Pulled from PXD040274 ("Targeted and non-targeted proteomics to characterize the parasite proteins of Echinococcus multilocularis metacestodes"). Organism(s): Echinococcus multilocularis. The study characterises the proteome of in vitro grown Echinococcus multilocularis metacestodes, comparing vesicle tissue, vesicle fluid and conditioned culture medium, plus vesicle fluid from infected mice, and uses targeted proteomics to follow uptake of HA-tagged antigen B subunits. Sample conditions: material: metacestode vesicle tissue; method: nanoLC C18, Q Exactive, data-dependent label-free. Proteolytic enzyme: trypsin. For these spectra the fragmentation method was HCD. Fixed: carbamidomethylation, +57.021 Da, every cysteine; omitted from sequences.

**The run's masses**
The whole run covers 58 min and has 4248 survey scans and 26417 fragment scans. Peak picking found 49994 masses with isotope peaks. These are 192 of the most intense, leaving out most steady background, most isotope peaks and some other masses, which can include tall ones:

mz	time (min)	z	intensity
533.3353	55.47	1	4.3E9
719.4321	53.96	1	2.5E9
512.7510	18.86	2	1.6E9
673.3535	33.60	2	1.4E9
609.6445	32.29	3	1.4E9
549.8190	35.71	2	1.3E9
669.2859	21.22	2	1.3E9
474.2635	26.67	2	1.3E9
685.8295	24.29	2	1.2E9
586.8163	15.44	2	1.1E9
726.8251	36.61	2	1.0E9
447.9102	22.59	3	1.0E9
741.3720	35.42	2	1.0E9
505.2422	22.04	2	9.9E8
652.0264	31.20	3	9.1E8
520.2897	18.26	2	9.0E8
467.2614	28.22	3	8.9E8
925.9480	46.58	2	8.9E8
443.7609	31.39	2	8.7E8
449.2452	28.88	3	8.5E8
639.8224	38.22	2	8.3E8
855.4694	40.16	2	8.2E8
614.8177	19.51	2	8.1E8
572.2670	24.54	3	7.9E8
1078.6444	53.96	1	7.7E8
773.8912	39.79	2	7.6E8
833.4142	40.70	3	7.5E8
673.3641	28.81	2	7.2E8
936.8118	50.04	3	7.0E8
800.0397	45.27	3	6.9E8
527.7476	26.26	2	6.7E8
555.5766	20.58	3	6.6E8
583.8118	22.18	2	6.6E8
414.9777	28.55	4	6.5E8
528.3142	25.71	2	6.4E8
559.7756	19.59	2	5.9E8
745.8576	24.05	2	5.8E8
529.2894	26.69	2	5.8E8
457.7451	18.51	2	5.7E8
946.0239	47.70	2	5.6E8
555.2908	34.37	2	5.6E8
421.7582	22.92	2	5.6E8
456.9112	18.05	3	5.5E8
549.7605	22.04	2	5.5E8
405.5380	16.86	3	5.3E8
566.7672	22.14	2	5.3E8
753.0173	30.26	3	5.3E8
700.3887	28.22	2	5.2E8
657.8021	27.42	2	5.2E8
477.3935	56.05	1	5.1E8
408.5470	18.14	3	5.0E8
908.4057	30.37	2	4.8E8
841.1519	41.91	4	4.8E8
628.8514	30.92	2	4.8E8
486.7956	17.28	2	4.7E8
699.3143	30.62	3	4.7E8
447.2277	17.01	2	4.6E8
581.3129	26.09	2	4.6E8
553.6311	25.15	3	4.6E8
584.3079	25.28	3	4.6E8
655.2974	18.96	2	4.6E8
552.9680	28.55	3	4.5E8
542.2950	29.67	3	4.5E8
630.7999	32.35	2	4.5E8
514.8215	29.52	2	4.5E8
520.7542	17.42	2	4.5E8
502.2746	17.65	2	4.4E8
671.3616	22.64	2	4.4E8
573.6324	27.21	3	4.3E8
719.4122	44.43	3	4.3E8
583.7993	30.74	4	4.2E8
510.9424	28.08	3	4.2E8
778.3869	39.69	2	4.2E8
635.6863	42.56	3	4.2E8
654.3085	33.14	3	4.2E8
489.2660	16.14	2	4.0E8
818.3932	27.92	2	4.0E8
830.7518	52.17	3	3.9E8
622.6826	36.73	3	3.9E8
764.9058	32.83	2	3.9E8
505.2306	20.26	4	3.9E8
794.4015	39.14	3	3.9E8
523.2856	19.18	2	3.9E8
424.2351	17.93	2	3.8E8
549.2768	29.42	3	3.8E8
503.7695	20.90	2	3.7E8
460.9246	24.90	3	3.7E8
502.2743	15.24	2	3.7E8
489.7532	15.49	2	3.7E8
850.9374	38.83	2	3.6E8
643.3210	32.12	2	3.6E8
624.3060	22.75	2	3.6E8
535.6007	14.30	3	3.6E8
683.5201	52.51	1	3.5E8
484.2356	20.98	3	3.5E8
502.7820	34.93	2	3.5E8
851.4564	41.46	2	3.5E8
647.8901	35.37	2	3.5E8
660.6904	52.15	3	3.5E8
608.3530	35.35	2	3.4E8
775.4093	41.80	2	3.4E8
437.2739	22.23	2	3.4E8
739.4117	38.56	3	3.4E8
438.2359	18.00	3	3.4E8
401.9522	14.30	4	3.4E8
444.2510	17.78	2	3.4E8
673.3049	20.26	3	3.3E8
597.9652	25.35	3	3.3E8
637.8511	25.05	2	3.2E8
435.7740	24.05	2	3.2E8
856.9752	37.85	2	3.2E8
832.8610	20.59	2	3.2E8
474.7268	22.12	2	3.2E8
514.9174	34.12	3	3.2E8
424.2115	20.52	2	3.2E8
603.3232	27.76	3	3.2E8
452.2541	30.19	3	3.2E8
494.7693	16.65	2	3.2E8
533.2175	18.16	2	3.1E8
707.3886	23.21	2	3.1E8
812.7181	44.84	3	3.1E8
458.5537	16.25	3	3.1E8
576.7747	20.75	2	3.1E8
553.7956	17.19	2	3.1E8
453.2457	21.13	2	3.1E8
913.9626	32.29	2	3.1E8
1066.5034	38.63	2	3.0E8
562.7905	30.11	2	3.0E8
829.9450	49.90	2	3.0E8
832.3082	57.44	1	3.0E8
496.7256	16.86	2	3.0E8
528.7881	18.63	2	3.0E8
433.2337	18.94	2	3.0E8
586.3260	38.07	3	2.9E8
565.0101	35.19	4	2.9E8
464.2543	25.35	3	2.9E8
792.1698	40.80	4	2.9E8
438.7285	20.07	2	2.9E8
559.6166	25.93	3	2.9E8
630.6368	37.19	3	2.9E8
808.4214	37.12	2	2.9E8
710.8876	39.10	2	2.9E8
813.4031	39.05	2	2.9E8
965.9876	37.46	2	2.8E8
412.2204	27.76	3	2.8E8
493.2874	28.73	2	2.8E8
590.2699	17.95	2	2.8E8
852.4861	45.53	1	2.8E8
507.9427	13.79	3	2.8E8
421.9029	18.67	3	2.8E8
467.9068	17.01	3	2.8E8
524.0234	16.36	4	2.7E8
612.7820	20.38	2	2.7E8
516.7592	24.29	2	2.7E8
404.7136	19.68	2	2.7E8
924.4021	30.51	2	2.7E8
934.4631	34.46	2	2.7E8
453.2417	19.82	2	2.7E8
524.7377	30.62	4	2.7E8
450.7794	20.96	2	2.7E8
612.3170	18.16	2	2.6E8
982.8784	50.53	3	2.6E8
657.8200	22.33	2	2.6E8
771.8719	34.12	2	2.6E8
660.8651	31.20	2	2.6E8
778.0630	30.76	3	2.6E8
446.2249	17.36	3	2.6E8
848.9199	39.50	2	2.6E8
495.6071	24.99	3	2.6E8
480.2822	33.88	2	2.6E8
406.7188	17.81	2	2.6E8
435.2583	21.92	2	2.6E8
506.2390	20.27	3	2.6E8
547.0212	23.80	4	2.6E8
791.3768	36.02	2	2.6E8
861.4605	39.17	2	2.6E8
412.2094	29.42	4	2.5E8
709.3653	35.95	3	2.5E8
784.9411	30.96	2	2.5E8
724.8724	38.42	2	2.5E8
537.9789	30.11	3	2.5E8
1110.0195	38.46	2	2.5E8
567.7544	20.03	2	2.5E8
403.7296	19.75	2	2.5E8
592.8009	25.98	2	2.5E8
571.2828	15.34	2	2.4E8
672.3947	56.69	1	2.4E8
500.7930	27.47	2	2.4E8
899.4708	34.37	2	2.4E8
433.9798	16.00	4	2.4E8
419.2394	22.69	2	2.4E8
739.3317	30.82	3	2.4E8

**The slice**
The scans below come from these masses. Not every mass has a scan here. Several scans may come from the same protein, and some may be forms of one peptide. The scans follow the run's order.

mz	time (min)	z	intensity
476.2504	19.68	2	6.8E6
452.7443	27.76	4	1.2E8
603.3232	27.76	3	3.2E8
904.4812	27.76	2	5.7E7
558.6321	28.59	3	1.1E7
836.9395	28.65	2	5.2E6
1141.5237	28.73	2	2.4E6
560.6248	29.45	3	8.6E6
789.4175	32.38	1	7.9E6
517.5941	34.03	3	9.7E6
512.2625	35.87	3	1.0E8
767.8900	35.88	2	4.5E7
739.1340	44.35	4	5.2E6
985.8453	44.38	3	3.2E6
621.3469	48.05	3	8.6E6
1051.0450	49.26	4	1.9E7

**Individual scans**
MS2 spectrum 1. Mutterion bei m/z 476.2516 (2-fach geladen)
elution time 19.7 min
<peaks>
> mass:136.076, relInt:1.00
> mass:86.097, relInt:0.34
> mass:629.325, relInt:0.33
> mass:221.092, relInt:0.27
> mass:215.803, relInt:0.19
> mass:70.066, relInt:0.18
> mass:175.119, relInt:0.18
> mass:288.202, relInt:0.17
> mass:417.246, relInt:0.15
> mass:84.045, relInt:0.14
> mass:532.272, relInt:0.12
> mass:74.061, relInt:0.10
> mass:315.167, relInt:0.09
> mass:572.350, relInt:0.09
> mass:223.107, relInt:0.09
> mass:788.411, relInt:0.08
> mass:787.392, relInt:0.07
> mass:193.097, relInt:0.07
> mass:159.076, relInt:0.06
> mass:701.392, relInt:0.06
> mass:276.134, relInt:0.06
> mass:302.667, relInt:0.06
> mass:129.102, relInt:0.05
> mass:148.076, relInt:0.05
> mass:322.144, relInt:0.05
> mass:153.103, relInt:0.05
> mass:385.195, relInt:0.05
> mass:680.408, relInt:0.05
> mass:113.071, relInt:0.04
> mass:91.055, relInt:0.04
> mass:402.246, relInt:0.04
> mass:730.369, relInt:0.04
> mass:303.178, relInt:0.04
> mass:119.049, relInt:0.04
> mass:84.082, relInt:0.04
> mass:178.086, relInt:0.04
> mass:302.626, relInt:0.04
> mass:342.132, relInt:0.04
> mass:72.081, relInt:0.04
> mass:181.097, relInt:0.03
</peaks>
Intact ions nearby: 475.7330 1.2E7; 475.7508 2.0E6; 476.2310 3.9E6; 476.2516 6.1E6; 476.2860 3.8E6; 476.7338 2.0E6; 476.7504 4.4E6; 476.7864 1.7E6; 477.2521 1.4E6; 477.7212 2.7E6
Putative peptide: YSEGLVGAR (90%)
Source protein: Serine hydroxymethyltransferase (EmuJ_000376600, A0A068Y2I8)
Explained peaks: 72.081 -> imm. V | 84.045 -> imm. E-H2O | 86.097 -> imm. L/I | 136.076 -> imm. Y | 175.119 -> y(1) | 223.107 -> a(2) | 303.178 -> y(3) | 402.246 -> y(4) | 572.350 -> y(6) | 701.392 -> y(7)
Apparently also in the isolation window: YGTPDELR (2+, m/z 475.73): 221.092 -> b(2) | 288.202 -> y(2) | 417.246 -> y(3) | 532.272 -> y(4) | 629.325 -> y(5) | 730.369 -> y(6) | 787.392 -> y(7)

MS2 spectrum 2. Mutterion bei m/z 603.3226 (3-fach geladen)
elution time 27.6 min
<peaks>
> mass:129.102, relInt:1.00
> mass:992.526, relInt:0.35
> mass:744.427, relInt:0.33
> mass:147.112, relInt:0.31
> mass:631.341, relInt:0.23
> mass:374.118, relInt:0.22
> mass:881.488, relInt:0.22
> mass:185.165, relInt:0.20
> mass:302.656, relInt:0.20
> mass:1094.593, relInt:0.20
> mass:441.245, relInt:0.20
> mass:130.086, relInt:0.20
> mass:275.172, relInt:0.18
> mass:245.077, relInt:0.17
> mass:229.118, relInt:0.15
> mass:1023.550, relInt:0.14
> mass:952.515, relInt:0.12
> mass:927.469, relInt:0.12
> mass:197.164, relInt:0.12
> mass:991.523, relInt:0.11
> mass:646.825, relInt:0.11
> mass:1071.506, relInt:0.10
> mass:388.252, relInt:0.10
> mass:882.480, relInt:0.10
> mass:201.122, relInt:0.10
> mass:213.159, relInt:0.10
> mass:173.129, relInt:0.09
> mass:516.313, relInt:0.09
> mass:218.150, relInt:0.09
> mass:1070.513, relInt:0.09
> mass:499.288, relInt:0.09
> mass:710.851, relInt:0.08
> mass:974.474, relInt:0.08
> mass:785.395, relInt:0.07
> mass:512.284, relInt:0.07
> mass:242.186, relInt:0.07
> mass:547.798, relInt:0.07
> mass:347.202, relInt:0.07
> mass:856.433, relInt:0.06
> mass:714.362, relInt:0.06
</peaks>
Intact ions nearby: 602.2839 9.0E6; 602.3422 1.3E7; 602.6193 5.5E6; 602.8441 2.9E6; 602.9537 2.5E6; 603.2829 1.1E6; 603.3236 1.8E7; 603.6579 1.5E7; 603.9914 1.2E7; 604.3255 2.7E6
Putative peptide: KLDEEVAAAHLDQLGAK (99%)
Source protein: Adenosylhomocysteinase (EmuJ_000076900, A0A087VXV3)
Explained peaks: 129.102 -> y(1)-H2O | 130.086 -> y(1)-NH3 | 147.112 -> y(1) | 201.122 -> y(2)-NH3 | 218.150 -> y(2) | 229.118 -> internal LD | 242.186 -> b(2) | 245.077 -> internal DE | 275.172 -> y(3) | 374.118 -> internal DEE | 388.252 -> y(4) | 441.245 -> y(8)++ | 499.288 -> y(5)-NH3 | 512.284 -> y(10)++ | 516.313 -> y(5) | 547.798 -> y(11)++ | 631.341 -> y(6) | 646.825 -> b(12)++ | 710.851 -> b(13)++ | 714.362 -> b(6) | 744.427 -> y(7) | 785.395 -> b(7) | 856.433 -> b(8) | 881.488 -> y(8) | 927.469 -> b(9) | 952.515 -> y(9) | 1023.550 -> y(10) | 1094.593 -> y(11)

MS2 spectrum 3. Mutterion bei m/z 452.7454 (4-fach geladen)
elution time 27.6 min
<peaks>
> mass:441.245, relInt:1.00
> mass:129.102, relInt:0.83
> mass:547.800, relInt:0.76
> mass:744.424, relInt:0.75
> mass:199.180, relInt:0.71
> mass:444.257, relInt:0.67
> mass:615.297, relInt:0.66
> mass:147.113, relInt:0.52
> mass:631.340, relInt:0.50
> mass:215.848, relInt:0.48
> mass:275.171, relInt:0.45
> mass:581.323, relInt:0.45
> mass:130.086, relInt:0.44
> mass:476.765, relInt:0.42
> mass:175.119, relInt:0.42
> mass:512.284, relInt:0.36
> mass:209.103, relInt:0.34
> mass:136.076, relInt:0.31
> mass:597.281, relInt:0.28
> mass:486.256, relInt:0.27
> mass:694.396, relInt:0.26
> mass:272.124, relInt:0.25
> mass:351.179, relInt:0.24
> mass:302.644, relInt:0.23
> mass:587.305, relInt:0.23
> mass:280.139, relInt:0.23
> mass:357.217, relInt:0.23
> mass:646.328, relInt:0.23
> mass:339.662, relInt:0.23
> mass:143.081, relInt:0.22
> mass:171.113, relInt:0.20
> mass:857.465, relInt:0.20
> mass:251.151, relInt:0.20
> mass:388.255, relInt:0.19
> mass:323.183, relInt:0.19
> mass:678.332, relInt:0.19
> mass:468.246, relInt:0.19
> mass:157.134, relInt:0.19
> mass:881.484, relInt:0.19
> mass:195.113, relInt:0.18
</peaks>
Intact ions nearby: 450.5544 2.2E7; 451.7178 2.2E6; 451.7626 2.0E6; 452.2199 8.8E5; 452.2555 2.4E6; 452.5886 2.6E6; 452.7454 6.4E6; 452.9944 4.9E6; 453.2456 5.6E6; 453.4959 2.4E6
The same neutral mass as scan 2, at another charge and at about the same time. Shared peaks include that scan's y(3), y(4), y(6), y(7), y(8), y(8)++, y(10)++ and y(11)++.
Putative peptide: KLDEEVAAAHLDQLGAK (99%)
Source protein: Adenosylhomocysteinase (EmuJ_000076900, A0A087VXV3)
Explained peaks: 129.102 -> y(1)-H2O | 130.086 -> y(1)-NH3 | 143.081 -> internal AA | 147.113 -> y(1) | 171.113 -> internal VA | 209.103 -> internal AH | 251.151 -> internal HL | 275.171 -> y(3) | 280.139 -> internal AAH | 351.179 -> internal AAAH | 357.217 -> b(3) | 388.255 -> y(4) | 441.245 -> y(8)++ | 468.246 -> b(4)-H2O | 476.765 -> y(9)++ | 486.256 -> b(4) | 512.284 -> y(10)++ | 547.800 -> y(11)++ | 587.305 -> a(5) | 615.297 -> b(5) | 631.340 -> y(6) | 744.424 -> y(7) | 881.484 -> y(8)

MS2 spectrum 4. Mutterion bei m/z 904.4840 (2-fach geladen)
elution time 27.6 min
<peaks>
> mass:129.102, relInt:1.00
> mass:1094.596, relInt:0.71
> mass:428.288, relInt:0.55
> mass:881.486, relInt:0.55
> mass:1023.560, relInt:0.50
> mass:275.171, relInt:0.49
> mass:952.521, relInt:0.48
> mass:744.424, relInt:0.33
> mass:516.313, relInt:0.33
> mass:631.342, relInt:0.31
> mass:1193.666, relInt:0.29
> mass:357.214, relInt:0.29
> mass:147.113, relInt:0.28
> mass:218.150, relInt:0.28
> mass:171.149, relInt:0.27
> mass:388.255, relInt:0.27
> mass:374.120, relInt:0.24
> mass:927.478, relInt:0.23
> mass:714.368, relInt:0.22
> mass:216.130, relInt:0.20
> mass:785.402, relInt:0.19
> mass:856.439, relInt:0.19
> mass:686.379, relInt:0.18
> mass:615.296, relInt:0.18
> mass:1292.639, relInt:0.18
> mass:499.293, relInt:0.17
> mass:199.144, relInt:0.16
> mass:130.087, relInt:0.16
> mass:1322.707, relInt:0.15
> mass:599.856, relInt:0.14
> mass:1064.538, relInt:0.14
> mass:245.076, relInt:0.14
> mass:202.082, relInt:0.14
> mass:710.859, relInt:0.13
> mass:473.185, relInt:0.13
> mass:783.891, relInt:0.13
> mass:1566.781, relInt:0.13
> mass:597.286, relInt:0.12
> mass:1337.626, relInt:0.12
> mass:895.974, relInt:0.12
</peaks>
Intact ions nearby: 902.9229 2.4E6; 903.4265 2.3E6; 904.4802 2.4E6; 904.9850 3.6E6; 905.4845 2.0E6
Same neutral mass as scan 3, in a different charge state and at about the same time. The peaks in common include that scan's b(3), b(5), y(1), y(3), y(4), y(6), y(7) and y(8).
Putative peptide: KLDEEVAAAHLDQLGAK (99%)
Source protein: Adenosylhomocysteinase (EmuJ_000076900, A0A087VXV3)
Explained peaks: 129.102 -> y(1)-H2O | 130.087 -> y(1)-NH3 | 147.113 -> y(1) | 218.150 -> y(2) | 245.076 -> internal DE | 275.171 -> y(3) | 357.214 -> b(3) | 374.120 -> internal DEE | 388.255 -> y(4) | 473.185 -> internal DEEV | 499.293 -> y(5)-NH3 | 516.313 -> y(5) | 597.286 -> b(5)-H2O | 615.296 -> b(5) | 631.342 -> y(6) | 710.859 -> b(13)++ | 714.368 -> b(6) | 744.424 -> y(7) | 783.891 -> y(15)++ | 785.402 -> b(7) | 856.439 -> b(8) | 881.486 -> y(8) | 895.974 -> precursor-NH3++ | 927.478 -> b(9) | 952.521 -> y(9) | 1023.560 -> y(10) | 1064.538 -> b(10) | 1094.596 -> y(11) | 1193.666 -> y(12) | 1292.639 -> b(12) | 1322.707 -> y(13) | 1566.781 -> y(15)

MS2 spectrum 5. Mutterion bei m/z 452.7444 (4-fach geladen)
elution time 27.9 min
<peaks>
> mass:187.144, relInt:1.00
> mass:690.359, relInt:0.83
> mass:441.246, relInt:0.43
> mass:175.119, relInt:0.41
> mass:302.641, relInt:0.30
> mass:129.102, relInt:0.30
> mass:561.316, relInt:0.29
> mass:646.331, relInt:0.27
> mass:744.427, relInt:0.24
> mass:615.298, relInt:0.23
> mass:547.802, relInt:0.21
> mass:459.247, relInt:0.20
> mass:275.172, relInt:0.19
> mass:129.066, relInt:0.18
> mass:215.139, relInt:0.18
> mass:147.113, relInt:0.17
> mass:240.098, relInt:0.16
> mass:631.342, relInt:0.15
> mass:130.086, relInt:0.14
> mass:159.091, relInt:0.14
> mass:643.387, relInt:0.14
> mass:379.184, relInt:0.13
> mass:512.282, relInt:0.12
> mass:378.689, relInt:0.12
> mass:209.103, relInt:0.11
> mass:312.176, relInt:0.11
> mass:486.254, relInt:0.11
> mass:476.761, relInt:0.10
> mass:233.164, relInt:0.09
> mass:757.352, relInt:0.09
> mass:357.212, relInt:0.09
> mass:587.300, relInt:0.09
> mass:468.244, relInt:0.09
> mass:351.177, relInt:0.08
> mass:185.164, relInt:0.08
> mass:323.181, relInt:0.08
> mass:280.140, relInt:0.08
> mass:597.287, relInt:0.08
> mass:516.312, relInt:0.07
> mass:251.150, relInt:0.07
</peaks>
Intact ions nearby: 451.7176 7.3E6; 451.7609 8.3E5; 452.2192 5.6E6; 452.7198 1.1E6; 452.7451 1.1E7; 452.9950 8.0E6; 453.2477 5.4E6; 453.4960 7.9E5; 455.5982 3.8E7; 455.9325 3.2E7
Same neutral mass as scan 2, at another charge and at about the same time. The peaks in common include scan 2's y(1), y(3), y(5), y(6), y(7), y(8)++, y(10)++ and y(11)++.
Putative peptide: KLDEEVAAAHLDQLGAK (99%)
Source protein: Adenosylhomocysteinase (EmuJ_000076900, A0A087VXV3)
Explained peaks: 129.102 -> y(1)-H2O | 130.086 -> y(1)-NH3 | 147.113 -> y(1) | 275.172 -> y(3) | 280.140 -> internal AAH | 351.177 -> internal AAAH | 357.212 -> b(3) | 441.246 -> y(8)++ | 468.244 -> b(4)-H2O | 476.761 -> y(9)++ | 486.254 -> b(4) | 512.282 -> y(10)++ | 516.312 -> y(5) | 547.802 -> y(11)++ | 587.300 -> a(5) | 597.287 -> b(5)-H2O | 615.298 -> b(5) | 631.342 -> y(6) | 744.427 -> y(7)

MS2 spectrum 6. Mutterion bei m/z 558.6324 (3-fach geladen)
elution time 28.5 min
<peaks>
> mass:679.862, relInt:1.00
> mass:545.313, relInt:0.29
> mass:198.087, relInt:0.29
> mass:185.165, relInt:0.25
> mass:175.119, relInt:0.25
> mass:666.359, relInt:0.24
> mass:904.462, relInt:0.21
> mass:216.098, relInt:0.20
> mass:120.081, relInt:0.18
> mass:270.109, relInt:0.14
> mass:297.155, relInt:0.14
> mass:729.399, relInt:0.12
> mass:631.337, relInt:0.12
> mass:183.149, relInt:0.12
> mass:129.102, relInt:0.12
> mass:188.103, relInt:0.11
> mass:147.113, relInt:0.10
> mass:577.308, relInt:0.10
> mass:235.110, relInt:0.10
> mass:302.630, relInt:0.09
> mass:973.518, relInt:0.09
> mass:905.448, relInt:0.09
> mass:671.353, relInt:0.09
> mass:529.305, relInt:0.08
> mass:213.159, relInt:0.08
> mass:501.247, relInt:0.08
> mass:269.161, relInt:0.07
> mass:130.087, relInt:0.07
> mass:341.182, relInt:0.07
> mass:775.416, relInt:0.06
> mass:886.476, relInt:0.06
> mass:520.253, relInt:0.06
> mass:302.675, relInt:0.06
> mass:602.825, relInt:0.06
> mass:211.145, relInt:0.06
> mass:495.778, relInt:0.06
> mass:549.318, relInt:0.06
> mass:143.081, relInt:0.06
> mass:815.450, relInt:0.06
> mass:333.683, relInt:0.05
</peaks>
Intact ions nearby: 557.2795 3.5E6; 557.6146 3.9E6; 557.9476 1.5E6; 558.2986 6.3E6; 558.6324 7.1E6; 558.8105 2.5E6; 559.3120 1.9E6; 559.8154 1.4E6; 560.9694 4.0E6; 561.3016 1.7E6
Putative peptide: NTVPGDVSAFRPSGIR as its M+1 isotope (99%)
Source protein: Serine hydroxymethyltransferase (EmuJ_000376600, A0A068Y2I8)
Explained peaks: 120.081 -> imm. F | 175.119 -> y(1) | 188.103 -> a(2) | 198.087 -> b(2)-H2O | 216.098 -> b(2) | 270.109 -> internal PGD | 297.155 -> b(3)-H2O | 495.778 -> y(9)++ | 529.305 -> y(5) | 545.313 -> y(10)++ | 602.825 -> y(11)++ | 631.337 -> y(12)++ | 671.353 -> y(13)-NH3++ | 679.862 -> y(13)++ | 729.399 -> y(14)++ | 815.450 -> y(7)-NH3 | 973.518 -> y(9)-NH3

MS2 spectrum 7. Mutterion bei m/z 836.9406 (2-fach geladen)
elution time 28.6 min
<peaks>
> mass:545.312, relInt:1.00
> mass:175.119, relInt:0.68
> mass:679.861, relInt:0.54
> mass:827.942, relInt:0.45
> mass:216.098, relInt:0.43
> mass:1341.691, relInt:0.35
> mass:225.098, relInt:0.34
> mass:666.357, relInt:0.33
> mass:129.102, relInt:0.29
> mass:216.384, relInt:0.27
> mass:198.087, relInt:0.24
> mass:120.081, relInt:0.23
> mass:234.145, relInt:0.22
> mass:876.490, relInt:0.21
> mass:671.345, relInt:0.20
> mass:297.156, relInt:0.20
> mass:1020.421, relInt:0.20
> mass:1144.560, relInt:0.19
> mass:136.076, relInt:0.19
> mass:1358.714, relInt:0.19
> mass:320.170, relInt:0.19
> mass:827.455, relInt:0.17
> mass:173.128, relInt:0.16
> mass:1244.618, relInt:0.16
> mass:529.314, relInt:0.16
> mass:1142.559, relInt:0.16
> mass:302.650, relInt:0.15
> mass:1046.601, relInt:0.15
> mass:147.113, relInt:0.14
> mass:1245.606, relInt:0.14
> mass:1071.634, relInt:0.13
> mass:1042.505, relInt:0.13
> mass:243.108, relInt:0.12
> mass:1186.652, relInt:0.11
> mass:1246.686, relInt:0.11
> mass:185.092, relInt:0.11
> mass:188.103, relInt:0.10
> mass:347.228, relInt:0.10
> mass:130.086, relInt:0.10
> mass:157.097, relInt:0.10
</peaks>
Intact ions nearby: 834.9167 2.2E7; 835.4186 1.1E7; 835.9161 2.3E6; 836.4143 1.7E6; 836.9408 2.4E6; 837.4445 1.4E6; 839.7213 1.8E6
Putative peptide: NTVPGDVSAFRPSGIR (90%)
Source protein: Serine hydroxymethyltransferase (EmuJ_000376600, A0A068Y2I8)
Explained peaks: 120.081 -> imm. F | 157.097 -> internal PS-CO | 175.119 -> y(1) | 185.092 -> internal PS | 188.103 -> a(2) | 198.087 -> b(2)-H2O | 216.098 -> b(2) | 297.156 -> b(3)-H2O | 529.314 -> y(5) | 545.312 -> y(10)++ | 671.345 -> y(13)-NH3++ | 679.861 -> y(13)++ | 827.942 -> precursor-H2O++ | 1144.560 -> b(11) | 1186.652 -> y(11)-H2O | 1244.618 -> y(12)-NH3 | 1341.691 -> y(13)-NH3 | 1358.714 -> y(13)

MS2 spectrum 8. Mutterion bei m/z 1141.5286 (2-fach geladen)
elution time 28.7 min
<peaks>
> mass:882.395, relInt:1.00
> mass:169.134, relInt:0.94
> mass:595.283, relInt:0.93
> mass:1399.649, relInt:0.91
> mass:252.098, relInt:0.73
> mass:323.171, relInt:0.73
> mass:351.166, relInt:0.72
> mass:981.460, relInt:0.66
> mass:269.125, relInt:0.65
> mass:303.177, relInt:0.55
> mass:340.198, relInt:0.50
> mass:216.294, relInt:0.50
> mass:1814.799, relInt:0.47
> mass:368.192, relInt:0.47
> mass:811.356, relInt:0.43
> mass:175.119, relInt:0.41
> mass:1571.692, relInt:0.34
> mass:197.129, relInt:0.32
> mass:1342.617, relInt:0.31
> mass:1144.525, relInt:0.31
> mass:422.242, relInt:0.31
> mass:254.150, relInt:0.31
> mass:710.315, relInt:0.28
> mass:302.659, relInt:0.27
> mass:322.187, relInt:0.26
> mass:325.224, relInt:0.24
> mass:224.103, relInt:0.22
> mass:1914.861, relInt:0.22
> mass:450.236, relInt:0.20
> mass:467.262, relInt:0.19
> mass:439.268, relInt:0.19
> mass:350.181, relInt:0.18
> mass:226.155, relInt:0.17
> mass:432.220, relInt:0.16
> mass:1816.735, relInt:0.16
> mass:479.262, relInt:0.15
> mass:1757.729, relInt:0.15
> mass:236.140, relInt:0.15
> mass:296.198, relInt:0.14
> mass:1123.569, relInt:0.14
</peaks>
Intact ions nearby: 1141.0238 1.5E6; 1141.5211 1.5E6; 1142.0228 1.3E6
Putative peptide: NGPVVGGEGDGPTYVATDYEQR as its M+1 isotope (99%)
Source protein: Serine hydroxymethyltransferase (EmuJ_000376600, A0A068Y2I8)
Explained peaks: 169.134 -> internal PV-CO | 175.119 -> y(1) | 197.129 -> internal PV | 252.098 -> b(3)-NH3 | 254.150 -> internal GPV | 269.125 -> b(3) | 296.198 -> internal PVV | 303.177 -> y(2) | 340.198 -> a(4) | 350.181 -> b(4)-H2O | 351.166 -> b(4)-NH3 | 368.192 -> b(4) | 432.220 -> y(3) | 439.268 -> a(5) | 450.236 -> b(5)-NH3 | 467.262 -> b(5) | 595.283 -> y(4) | 710.315 -> y(5) | 811.356 -> y(6) | 882.395 -> b(10) | 981.460 -> y(8) | 1144.525 -> y(9) | 1342.617 -> y(11) | 1399.649 -> b(15) | 1571.692 -> y(14) | 1814.799 -> y(17)

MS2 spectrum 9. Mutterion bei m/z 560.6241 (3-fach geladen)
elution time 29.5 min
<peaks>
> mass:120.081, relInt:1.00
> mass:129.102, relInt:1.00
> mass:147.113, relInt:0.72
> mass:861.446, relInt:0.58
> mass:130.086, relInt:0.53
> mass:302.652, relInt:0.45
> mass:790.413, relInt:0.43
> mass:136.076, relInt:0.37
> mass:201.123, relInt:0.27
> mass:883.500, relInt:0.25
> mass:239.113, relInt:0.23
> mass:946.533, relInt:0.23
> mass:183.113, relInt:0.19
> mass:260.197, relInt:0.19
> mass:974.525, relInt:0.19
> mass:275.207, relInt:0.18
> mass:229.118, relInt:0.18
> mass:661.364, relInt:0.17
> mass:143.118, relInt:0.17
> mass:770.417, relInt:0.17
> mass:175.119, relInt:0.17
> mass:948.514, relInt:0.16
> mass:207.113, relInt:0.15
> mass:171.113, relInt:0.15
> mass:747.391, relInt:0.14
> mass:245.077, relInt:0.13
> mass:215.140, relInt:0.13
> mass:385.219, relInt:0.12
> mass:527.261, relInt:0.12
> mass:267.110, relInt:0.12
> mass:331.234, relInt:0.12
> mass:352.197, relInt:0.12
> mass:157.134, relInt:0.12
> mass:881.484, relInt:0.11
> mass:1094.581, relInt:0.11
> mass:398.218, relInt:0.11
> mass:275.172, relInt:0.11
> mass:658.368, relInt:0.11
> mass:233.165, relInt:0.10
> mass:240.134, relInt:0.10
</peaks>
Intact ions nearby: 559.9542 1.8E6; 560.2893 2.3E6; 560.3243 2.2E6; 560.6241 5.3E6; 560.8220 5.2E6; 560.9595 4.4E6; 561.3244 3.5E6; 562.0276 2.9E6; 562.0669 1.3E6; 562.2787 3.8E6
Relative to scan 2, this peptide measures about 128.10 Da lighter. The peaks in common include scan 2's y(1), y(3) and y(8).
Putative peptide: LDEEVAAAHLDQLGAK (90%)
Source protein: Adenosylhomocysteinase (EmuJ_000076900, A0A087VXV3)
Explained peaks: 129.102 -> y(1)-H2O | 130.086 -> y(1)-NH3 | 147.113 -> y(1) | 201.123 -> a(2) | 229.118 -> b(2) | 275.172 -> y(3) | 881.484 -> y(8)

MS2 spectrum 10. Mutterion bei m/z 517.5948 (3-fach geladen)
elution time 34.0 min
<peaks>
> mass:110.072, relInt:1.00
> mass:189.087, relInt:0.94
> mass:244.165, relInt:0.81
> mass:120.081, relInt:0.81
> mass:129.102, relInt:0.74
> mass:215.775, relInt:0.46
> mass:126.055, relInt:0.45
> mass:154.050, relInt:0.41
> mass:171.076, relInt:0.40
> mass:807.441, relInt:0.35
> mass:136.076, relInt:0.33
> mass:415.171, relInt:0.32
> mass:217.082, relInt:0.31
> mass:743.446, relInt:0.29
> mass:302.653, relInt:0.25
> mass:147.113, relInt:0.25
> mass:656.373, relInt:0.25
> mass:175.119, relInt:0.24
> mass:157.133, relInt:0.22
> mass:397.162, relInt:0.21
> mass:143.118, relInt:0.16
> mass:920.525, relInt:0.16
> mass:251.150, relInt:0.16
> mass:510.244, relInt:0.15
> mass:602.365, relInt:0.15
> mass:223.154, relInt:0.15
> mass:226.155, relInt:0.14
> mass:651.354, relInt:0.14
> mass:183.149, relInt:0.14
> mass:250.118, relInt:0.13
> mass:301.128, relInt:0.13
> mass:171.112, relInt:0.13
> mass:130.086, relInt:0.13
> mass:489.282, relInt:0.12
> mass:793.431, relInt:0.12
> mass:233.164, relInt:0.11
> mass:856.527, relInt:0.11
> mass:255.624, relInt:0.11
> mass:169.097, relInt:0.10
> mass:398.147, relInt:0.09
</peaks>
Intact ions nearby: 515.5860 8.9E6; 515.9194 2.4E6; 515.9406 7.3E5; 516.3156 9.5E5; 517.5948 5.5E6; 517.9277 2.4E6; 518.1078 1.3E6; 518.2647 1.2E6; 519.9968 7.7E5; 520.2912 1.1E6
Putative peptide: SENYHIGVFM[+15.9949]LPK (99%)
Source protein: Adenosylhomocysteinase (EmuJ_000076900, A0A087VXV3)
Explained peaks: 110.072 -> imm. H | 120.081 -> imm. F | 129.102 -> y(1)-H2O | 130.086 -> y(1)-NH3 | 136.076 -> imm. Y | 143.118 -> internal IG-CO | 147.113 -> y(1) | 171.112 -> internal IG | 189.087 -> a(2) | 217.082 -> b(2) | 223.154 -> internal HI-CO | 226.155 -> y(2)-H2O | 244.165 -> y(2) | 251.150 -> internal HI | 301.128 -> internal YH | 415.171 -> internal NYH | 651.354 -> y(5) | 743.446 -> y(7)-CH4SO | 807.441 -> y(7) | 856.527 -> y(8)-CH4SO | 920.525 -> y(8)

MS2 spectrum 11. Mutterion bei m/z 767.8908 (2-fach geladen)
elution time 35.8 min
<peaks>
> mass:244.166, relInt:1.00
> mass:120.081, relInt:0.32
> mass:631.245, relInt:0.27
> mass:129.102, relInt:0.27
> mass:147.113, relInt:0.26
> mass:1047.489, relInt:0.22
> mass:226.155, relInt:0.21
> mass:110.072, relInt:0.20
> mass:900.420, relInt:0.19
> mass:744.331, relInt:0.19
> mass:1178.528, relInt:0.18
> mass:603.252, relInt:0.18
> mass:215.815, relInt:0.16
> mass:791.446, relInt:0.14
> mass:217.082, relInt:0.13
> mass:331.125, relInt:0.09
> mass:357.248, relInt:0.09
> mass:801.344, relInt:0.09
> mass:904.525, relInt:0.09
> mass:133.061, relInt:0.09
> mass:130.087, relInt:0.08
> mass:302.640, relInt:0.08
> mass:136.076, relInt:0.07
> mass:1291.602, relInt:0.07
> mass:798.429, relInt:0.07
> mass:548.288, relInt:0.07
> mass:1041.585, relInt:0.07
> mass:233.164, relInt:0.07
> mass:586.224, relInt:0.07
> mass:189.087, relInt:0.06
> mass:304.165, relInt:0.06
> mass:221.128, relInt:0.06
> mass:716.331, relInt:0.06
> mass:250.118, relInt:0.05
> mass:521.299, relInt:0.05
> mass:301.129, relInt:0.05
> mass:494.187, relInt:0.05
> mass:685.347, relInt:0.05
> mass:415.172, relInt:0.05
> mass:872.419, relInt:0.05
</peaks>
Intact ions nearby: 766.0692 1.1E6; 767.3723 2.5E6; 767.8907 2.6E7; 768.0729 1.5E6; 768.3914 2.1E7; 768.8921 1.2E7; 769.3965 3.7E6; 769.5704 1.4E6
Relative to scan 10, the neutral mass is about 16.00 Da lighter. Recurring here: scan 10's b(2), y(1) and y(2). Shifted by that mass: that scan's y(7) to 791.446, y(8) to 904.525.
Putative peptide: SENYHIGVFMLPK (99%)
Source protein: Adenosylhomocysteinase (EmuJ_000076900, A0A087VXV3)
Explained peaks: 110.072 -> imm. H | 120.081 -> imm. F | 129.102 -> y(1)-H2O | 130.087 -> y(1)-NH3 | 136.076 -> imm. Y | 147.113 -> y(1) | 189.087 -> a(2) | 217.082 -> b(2) | 226.155 -> y(2)-H2O | 244.166 -> y(2) | 301.129 -> internal YH | 304.165 -> internal GVF | 331.125 -> b(3) | 357.248 -> y(3) | 415.172 -> internal NYH | 494.187 -> b(4) | 521.299 -> y(9)++ | 603.252 -> a(5) | 631.245 -> b(5) | 716.331 -> a(6) | 744.331 -> b(6) | 791.446 -> y(7) | 801.344 -> b(7) | 872.419 -> a(8) | 900.420 -> b(8) | 904.525 -> y(8) | 1041.585 -> y(9) | 1047.489 -> b(9) | 1178.528 -> b(10) | 1291.602 -> b(11)

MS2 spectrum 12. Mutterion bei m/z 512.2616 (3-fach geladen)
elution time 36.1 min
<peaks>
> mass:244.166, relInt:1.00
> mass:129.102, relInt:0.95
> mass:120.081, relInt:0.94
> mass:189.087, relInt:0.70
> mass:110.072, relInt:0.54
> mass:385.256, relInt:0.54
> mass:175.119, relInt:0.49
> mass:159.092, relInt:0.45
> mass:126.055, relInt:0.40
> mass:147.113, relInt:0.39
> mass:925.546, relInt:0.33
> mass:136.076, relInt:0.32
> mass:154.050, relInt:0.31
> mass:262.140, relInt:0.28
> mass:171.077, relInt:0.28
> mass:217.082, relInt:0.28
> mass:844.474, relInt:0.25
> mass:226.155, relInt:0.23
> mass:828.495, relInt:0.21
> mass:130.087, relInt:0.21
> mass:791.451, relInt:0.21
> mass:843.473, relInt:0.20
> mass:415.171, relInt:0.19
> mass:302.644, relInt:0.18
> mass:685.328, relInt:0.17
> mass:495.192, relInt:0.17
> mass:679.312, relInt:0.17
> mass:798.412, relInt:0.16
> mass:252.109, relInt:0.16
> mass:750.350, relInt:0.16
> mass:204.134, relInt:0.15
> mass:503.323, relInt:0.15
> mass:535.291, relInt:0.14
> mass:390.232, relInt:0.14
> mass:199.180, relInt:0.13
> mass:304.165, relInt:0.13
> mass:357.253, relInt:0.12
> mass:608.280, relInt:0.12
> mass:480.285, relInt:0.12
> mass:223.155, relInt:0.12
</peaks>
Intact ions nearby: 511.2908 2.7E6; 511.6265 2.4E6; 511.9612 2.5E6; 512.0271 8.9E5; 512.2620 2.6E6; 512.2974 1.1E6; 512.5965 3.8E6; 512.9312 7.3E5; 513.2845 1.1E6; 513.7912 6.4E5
Same neutral mass as scan 11, at another charge and at about the same time. Recurring here: that scan's b(2), y(1), y(2), y(3) and y(7).
Putative peptide: SENYHIGVFMLPK (90%)
Source protein: Adenosylhomocysteinase (EmuJ_000076900, A0A087VXV3)
Explained peaks: 110.072 -> imm. H | 120.081 -> imm. F | 129.102 -> y(1)-H2O | 130.087 -> y(1)-NH3 | 136.076 -> imm. Y | 147.113 -> y(1) | 189.087 -> a(2) | 217.082 -> b(2) | 226.155 -> y(2)-H2O | 244.166 -> y(2) | 304.165 -> internal GVF | 357.253 -> y(3) | 415.171 -> internal NYH | 791.451 -> y(7)

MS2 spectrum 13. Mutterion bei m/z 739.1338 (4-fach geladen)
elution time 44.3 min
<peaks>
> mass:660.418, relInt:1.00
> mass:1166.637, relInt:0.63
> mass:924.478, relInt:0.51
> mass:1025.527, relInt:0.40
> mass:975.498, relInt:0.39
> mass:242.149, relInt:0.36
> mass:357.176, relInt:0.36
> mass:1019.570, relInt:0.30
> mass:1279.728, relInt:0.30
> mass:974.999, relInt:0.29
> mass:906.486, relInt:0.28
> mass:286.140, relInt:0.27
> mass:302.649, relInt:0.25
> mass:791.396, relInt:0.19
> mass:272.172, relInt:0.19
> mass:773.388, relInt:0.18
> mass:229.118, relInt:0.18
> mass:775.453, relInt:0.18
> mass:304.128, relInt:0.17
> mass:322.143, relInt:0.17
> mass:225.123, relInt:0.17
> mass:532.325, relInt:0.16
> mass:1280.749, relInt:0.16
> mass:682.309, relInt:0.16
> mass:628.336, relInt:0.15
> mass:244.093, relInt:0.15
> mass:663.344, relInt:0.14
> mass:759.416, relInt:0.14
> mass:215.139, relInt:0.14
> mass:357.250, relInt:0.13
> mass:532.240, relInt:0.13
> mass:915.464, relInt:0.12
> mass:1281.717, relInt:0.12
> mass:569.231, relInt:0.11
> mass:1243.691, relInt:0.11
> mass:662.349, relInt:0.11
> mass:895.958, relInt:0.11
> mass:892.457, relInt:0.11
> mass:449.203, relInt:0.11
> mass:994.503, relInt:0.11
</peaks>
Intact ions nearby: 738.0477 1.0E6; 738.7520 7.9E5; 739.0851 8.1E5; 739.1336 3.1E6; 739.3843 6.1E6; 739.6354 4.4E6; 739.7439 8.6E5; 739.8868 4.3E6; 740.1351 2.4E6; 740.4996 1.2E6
Putative peptide: LQDLGYTITTGGTDTHLFLMDFRPLK (99%)
Source protein: Serine hydroxymethyltransferase (EmuJ_000376600, A0A068Y2I8)
Explained peaks: 215.139 -> internal TI | 225.123 -> b(2)-NH3 | 229.118 -> internal DL | 242.149 -> b(2) | 244.093 -> internal QD | 286.140 -> internal DLG | 357.176 -> b(3) | 357.250 -> y(3) | 449.203 -> internal DLGY | 660.418 -> y(5) | 759.416 -> y(12)++ | 773.388 -> b(7)-H2O | 775.453 -> y(6) | 791.396 -> b(7) | 895.958 -> y(15)++ | 906.486 -> y(7) | 915.464 -> y(16)-H2O++ | 924.478 -> y(16)++ | 974.999 -> y(17)++ | 975.498 -> y(17)++ iso1 | 1019.570 -> y(8) | 1025.527 -> y(18)++ | 1166.637 -> y(9) | 1279.728 -> y(10)

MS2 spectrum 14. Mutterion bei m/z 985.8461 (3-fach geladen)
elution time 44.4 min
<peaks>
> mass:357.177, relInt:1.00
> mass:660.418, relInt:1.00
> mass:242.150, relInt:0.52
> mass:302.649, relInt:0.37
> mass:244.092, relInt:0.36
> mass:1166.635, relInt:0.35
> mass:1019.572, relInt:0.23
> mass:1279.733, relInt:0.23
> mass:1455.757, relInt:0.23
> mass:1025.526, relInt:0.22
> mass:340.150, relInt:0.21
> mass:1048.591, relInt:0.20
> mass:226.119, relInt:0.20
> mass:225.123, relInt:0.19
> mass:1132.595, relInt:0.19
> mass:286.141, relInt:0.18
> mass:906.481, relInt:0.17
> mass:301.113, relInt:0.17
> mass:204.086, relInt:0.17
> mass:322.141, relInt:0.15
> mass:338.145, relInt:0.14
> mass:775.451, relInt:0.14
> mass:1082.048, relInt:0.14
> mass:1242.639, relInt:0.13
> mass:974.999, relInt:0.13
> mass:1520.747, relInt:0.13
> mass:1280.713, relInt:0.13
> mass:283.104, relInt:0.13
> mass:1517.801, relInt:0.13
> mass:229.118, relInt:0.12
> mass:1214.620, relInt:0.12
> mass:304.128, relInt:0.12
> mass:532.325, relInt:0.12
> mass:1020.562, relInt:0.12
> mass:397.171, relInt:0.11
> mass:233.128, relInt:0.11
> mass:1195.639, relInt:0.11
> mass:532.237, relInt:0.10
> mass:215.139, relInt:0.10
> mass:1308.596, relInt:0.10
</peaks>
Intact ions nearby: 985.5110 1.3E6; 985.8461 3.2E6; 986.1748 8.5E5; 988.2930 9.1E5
Putative peptide: LQDLGYTITTGGTDTHLFLMDFRPLK as its M+2 isotope (99%)
Source protein: Serine hydroxymethyltransferase (EmuJ_000376600, A0A068Y2I8)
Explained peaks: 215.139 -> internal TI | 225.123 -> b(2)-NH3 | 229.118 -> internal DL | 242.150 -> b(2) | 244.092 -> internal QD | 286.141 -> internal DLG | 304.128 -> internal GYT-H2O | 322.141 -> internal GYT | 340.150 -> b(3)-NH3 | 357.177 -> b(3) | 660.418 -> y(5) | 775.451 -> y(6) | 906.481 -> y(7) | 974.999 -> y(17)++ | 1019.572 -> y(8) | 1025.526 -> y(18)++ | 1082.048 -> y(19)++ | 1132.595 -> y(20)++ | 1166.635 -> y(9) | 1242.639 -> y(22)++ | 1279.733 -> y(10) | 1517.801 -> y(12)

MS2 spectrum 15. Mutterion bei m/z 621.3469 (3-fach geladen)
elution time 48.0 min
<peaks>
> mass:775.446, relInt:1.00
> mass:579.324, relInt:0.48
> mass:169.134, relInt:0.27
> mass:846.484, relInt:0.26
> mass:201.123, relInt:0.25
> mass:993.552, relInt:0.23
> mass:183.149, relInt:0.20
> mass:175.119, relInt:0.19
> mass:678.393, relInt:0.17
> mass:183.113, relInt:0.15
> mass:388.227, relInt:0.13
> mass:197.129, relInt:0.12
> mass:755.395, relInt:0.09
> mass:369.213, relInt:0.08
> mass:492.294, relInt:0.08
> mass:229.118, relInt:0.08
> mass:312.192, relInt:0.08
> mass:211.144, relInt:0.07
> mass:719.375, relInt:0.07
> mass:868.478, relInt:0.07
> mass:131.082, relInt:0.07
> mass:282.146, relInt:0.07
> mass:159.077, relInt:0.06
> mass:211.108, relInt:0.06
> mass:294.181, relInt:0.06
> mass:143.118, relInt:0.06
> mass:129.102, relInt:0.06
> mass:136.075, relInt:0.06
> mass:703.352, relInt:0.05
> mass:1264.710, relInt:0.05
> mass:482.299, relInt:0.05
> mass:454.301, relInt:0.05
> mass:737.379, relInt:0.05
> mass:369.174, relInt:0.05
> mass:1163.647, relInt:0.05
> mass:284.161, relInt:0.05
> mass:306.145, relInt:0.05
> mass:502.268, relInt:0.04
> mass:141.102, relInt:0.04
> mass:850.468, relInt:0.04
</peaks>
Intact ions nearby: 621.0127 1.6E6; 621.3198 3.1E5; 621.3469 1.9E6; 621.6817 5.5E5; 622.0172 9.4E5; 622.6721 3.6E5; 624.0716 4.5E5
Putative peptide: no confident match

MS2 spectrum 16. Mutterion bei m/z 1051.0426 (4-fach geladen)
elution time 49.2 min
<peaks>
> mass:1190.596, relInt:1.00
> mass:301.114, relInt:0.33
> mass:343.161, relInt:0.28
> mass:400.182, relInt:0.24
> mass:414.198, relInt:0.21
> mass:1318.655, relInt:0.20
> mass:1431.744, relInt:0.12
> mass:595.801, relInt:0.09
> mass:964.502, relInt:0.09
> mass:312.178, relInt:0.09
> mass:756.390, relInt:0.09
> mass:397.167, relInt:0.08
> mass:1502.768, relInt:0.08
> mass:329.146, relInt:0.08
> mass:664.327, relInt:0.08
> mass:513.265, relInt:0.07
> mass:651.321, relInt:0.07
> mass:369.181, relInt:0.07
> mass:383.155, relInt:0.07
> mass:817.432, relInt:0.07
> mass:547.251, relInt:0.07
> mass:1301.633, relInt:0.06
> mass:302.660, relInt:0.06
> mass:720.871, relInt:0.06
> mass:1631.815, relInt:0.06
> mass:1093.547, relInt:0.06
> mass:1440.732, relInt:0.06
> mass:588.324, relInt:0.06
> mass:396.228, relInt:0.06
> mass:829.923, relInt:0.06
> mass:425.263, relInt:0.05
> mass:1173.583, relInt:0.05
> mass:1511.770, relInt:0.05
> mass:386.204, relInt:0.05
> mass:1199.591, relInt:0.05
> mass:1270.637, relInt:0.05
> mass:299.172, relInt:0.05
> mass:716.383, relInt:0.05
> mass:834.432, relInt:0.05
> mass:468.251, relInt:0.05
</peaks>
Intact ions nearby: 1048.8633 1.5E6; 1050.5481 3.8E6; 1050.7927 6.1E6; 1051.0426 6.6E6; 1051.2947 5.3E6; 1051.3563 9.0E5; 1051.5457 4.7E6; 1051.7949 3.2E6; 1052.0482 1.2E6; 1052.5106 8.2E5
Putative peptide: INDAVFPGLQGGPHNNNIAGIAVGLQEALQPEFTQYIHR as its M+2 isotope (80%)
Source protein: Serine hydroxymethyltransferase (EmuJ_000376600, A0A068Y2I8), if the peptide is right
Explained peaks: 299.172 -> internal GLQ | 301.114 -> internal NDA | 312.178 -> y(2) | 329.146 -> internal QEA | 343.161 -> b(3) | 386.204 -> a(4) | 397.167 -> b(4)-NH3 | 400.182 -> internal NDAV | 414.198 -> b(4) | 425.263 -> y(3) | 513.265 -> b(5) | 588.324 -> y(4) | 595.801 -> y(9)++ | 651.321 -> y(10)-NH3++ | 716.383 -> y(5) | 817.432 -> y(6) | 964.502 -> y(7) | 1093.547 -> y(8) | 1190.596 -> y(9) | 1301.633 -> y(10)-NH3 | 1318.655 -> y(10) | 1431.744 -> y(11) | 1502.768 -> y(12)

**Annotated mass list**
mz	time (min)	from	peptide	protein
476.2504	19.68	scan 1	YSEGLVGAR	Serine hydroxymethyltransferase (A0A068Y2I8)
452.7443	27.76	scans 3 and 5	KLDEEVAAAHLDQLGAK	Adenosylhomocysteinase (A0A087VXV3)
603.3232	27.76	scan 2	KLDEEVAAAHLDQLGAK	Adenosylhomocysteinase (A0A087VXV3)
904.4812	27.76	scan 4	KLDEEVAAAHLDQLGAK	Adenosylhomocysteinase (A0A087VXV3)
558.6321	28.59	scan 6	NTVPGDVSAFRPSGIR as its M+1 isotope	Serine hydroxymethyltransferase (A0A068Y2I8)
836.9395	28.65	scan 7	NTVPGDVSAFRPSGIR	Serine hydroxymethyltransferase (A0A068Y2I8)
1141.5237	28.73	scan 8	NGPVVGGEGDGPTYVATDYEQR as its M+1 isotope	Serine hydroxymethyltransferase (A0A068Y2I8)
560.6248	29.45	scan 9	LDEEVAAAHLDQLGAK	Adenosylhomocysteinase (A0A087VXV3)
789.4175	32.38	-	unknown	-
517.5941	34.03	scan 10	SENYHIGVFM[+15.9949]LPK	Adenosylhomocysteinase (A0A087VXV3)
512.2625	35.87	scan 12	SENYHIGVFMLPK	Adenosylhomocysteinase (A0A087VXV3)
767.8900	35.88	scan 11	SENYHIGVFMLPK	Adenosylhomocysteinase (A0A087VXV3)
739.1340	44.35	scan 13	LQDLGYTITTGGTDTHLFLMDFRPLK	Serine hydroxymethyltransferase (A0A068Y2I8)
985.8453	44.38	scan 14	LQDLGYTITTGGTDTHLFLMDFRPLK as its M+2 isotope	Serine hydroxymethyltransferase (A0A068Y2I8)
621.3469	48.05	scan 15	unknown	-
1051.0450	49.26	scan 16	INDAVFPGLQGGPHNNNIAGIAVGLQEALQPEFTQYIHR as its M+2 isotope (uncertain)	Serine hydroxymethyltransferase (A0A068Y2I8), if the peptide is right

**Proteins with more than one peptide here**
- Scans 1, 6, 7, 8, 13 and 14: 4 peptides of Serine hydroxymethyltransferase (EmuJ_000376600, A0A068Y2I8). These scans cover residues 55-63, 267-288, 339-364 and 384-399 of its 477 residues. Scan 16 may belong here too.
- Scans 2, 3, 4, 5, 9, 10, 11 and 12: 3 peptides of Adenosylhomocysteinase (EmuJ_000076900, A0A087VXV3). These scans cover residues 374-403 of its 438 residues.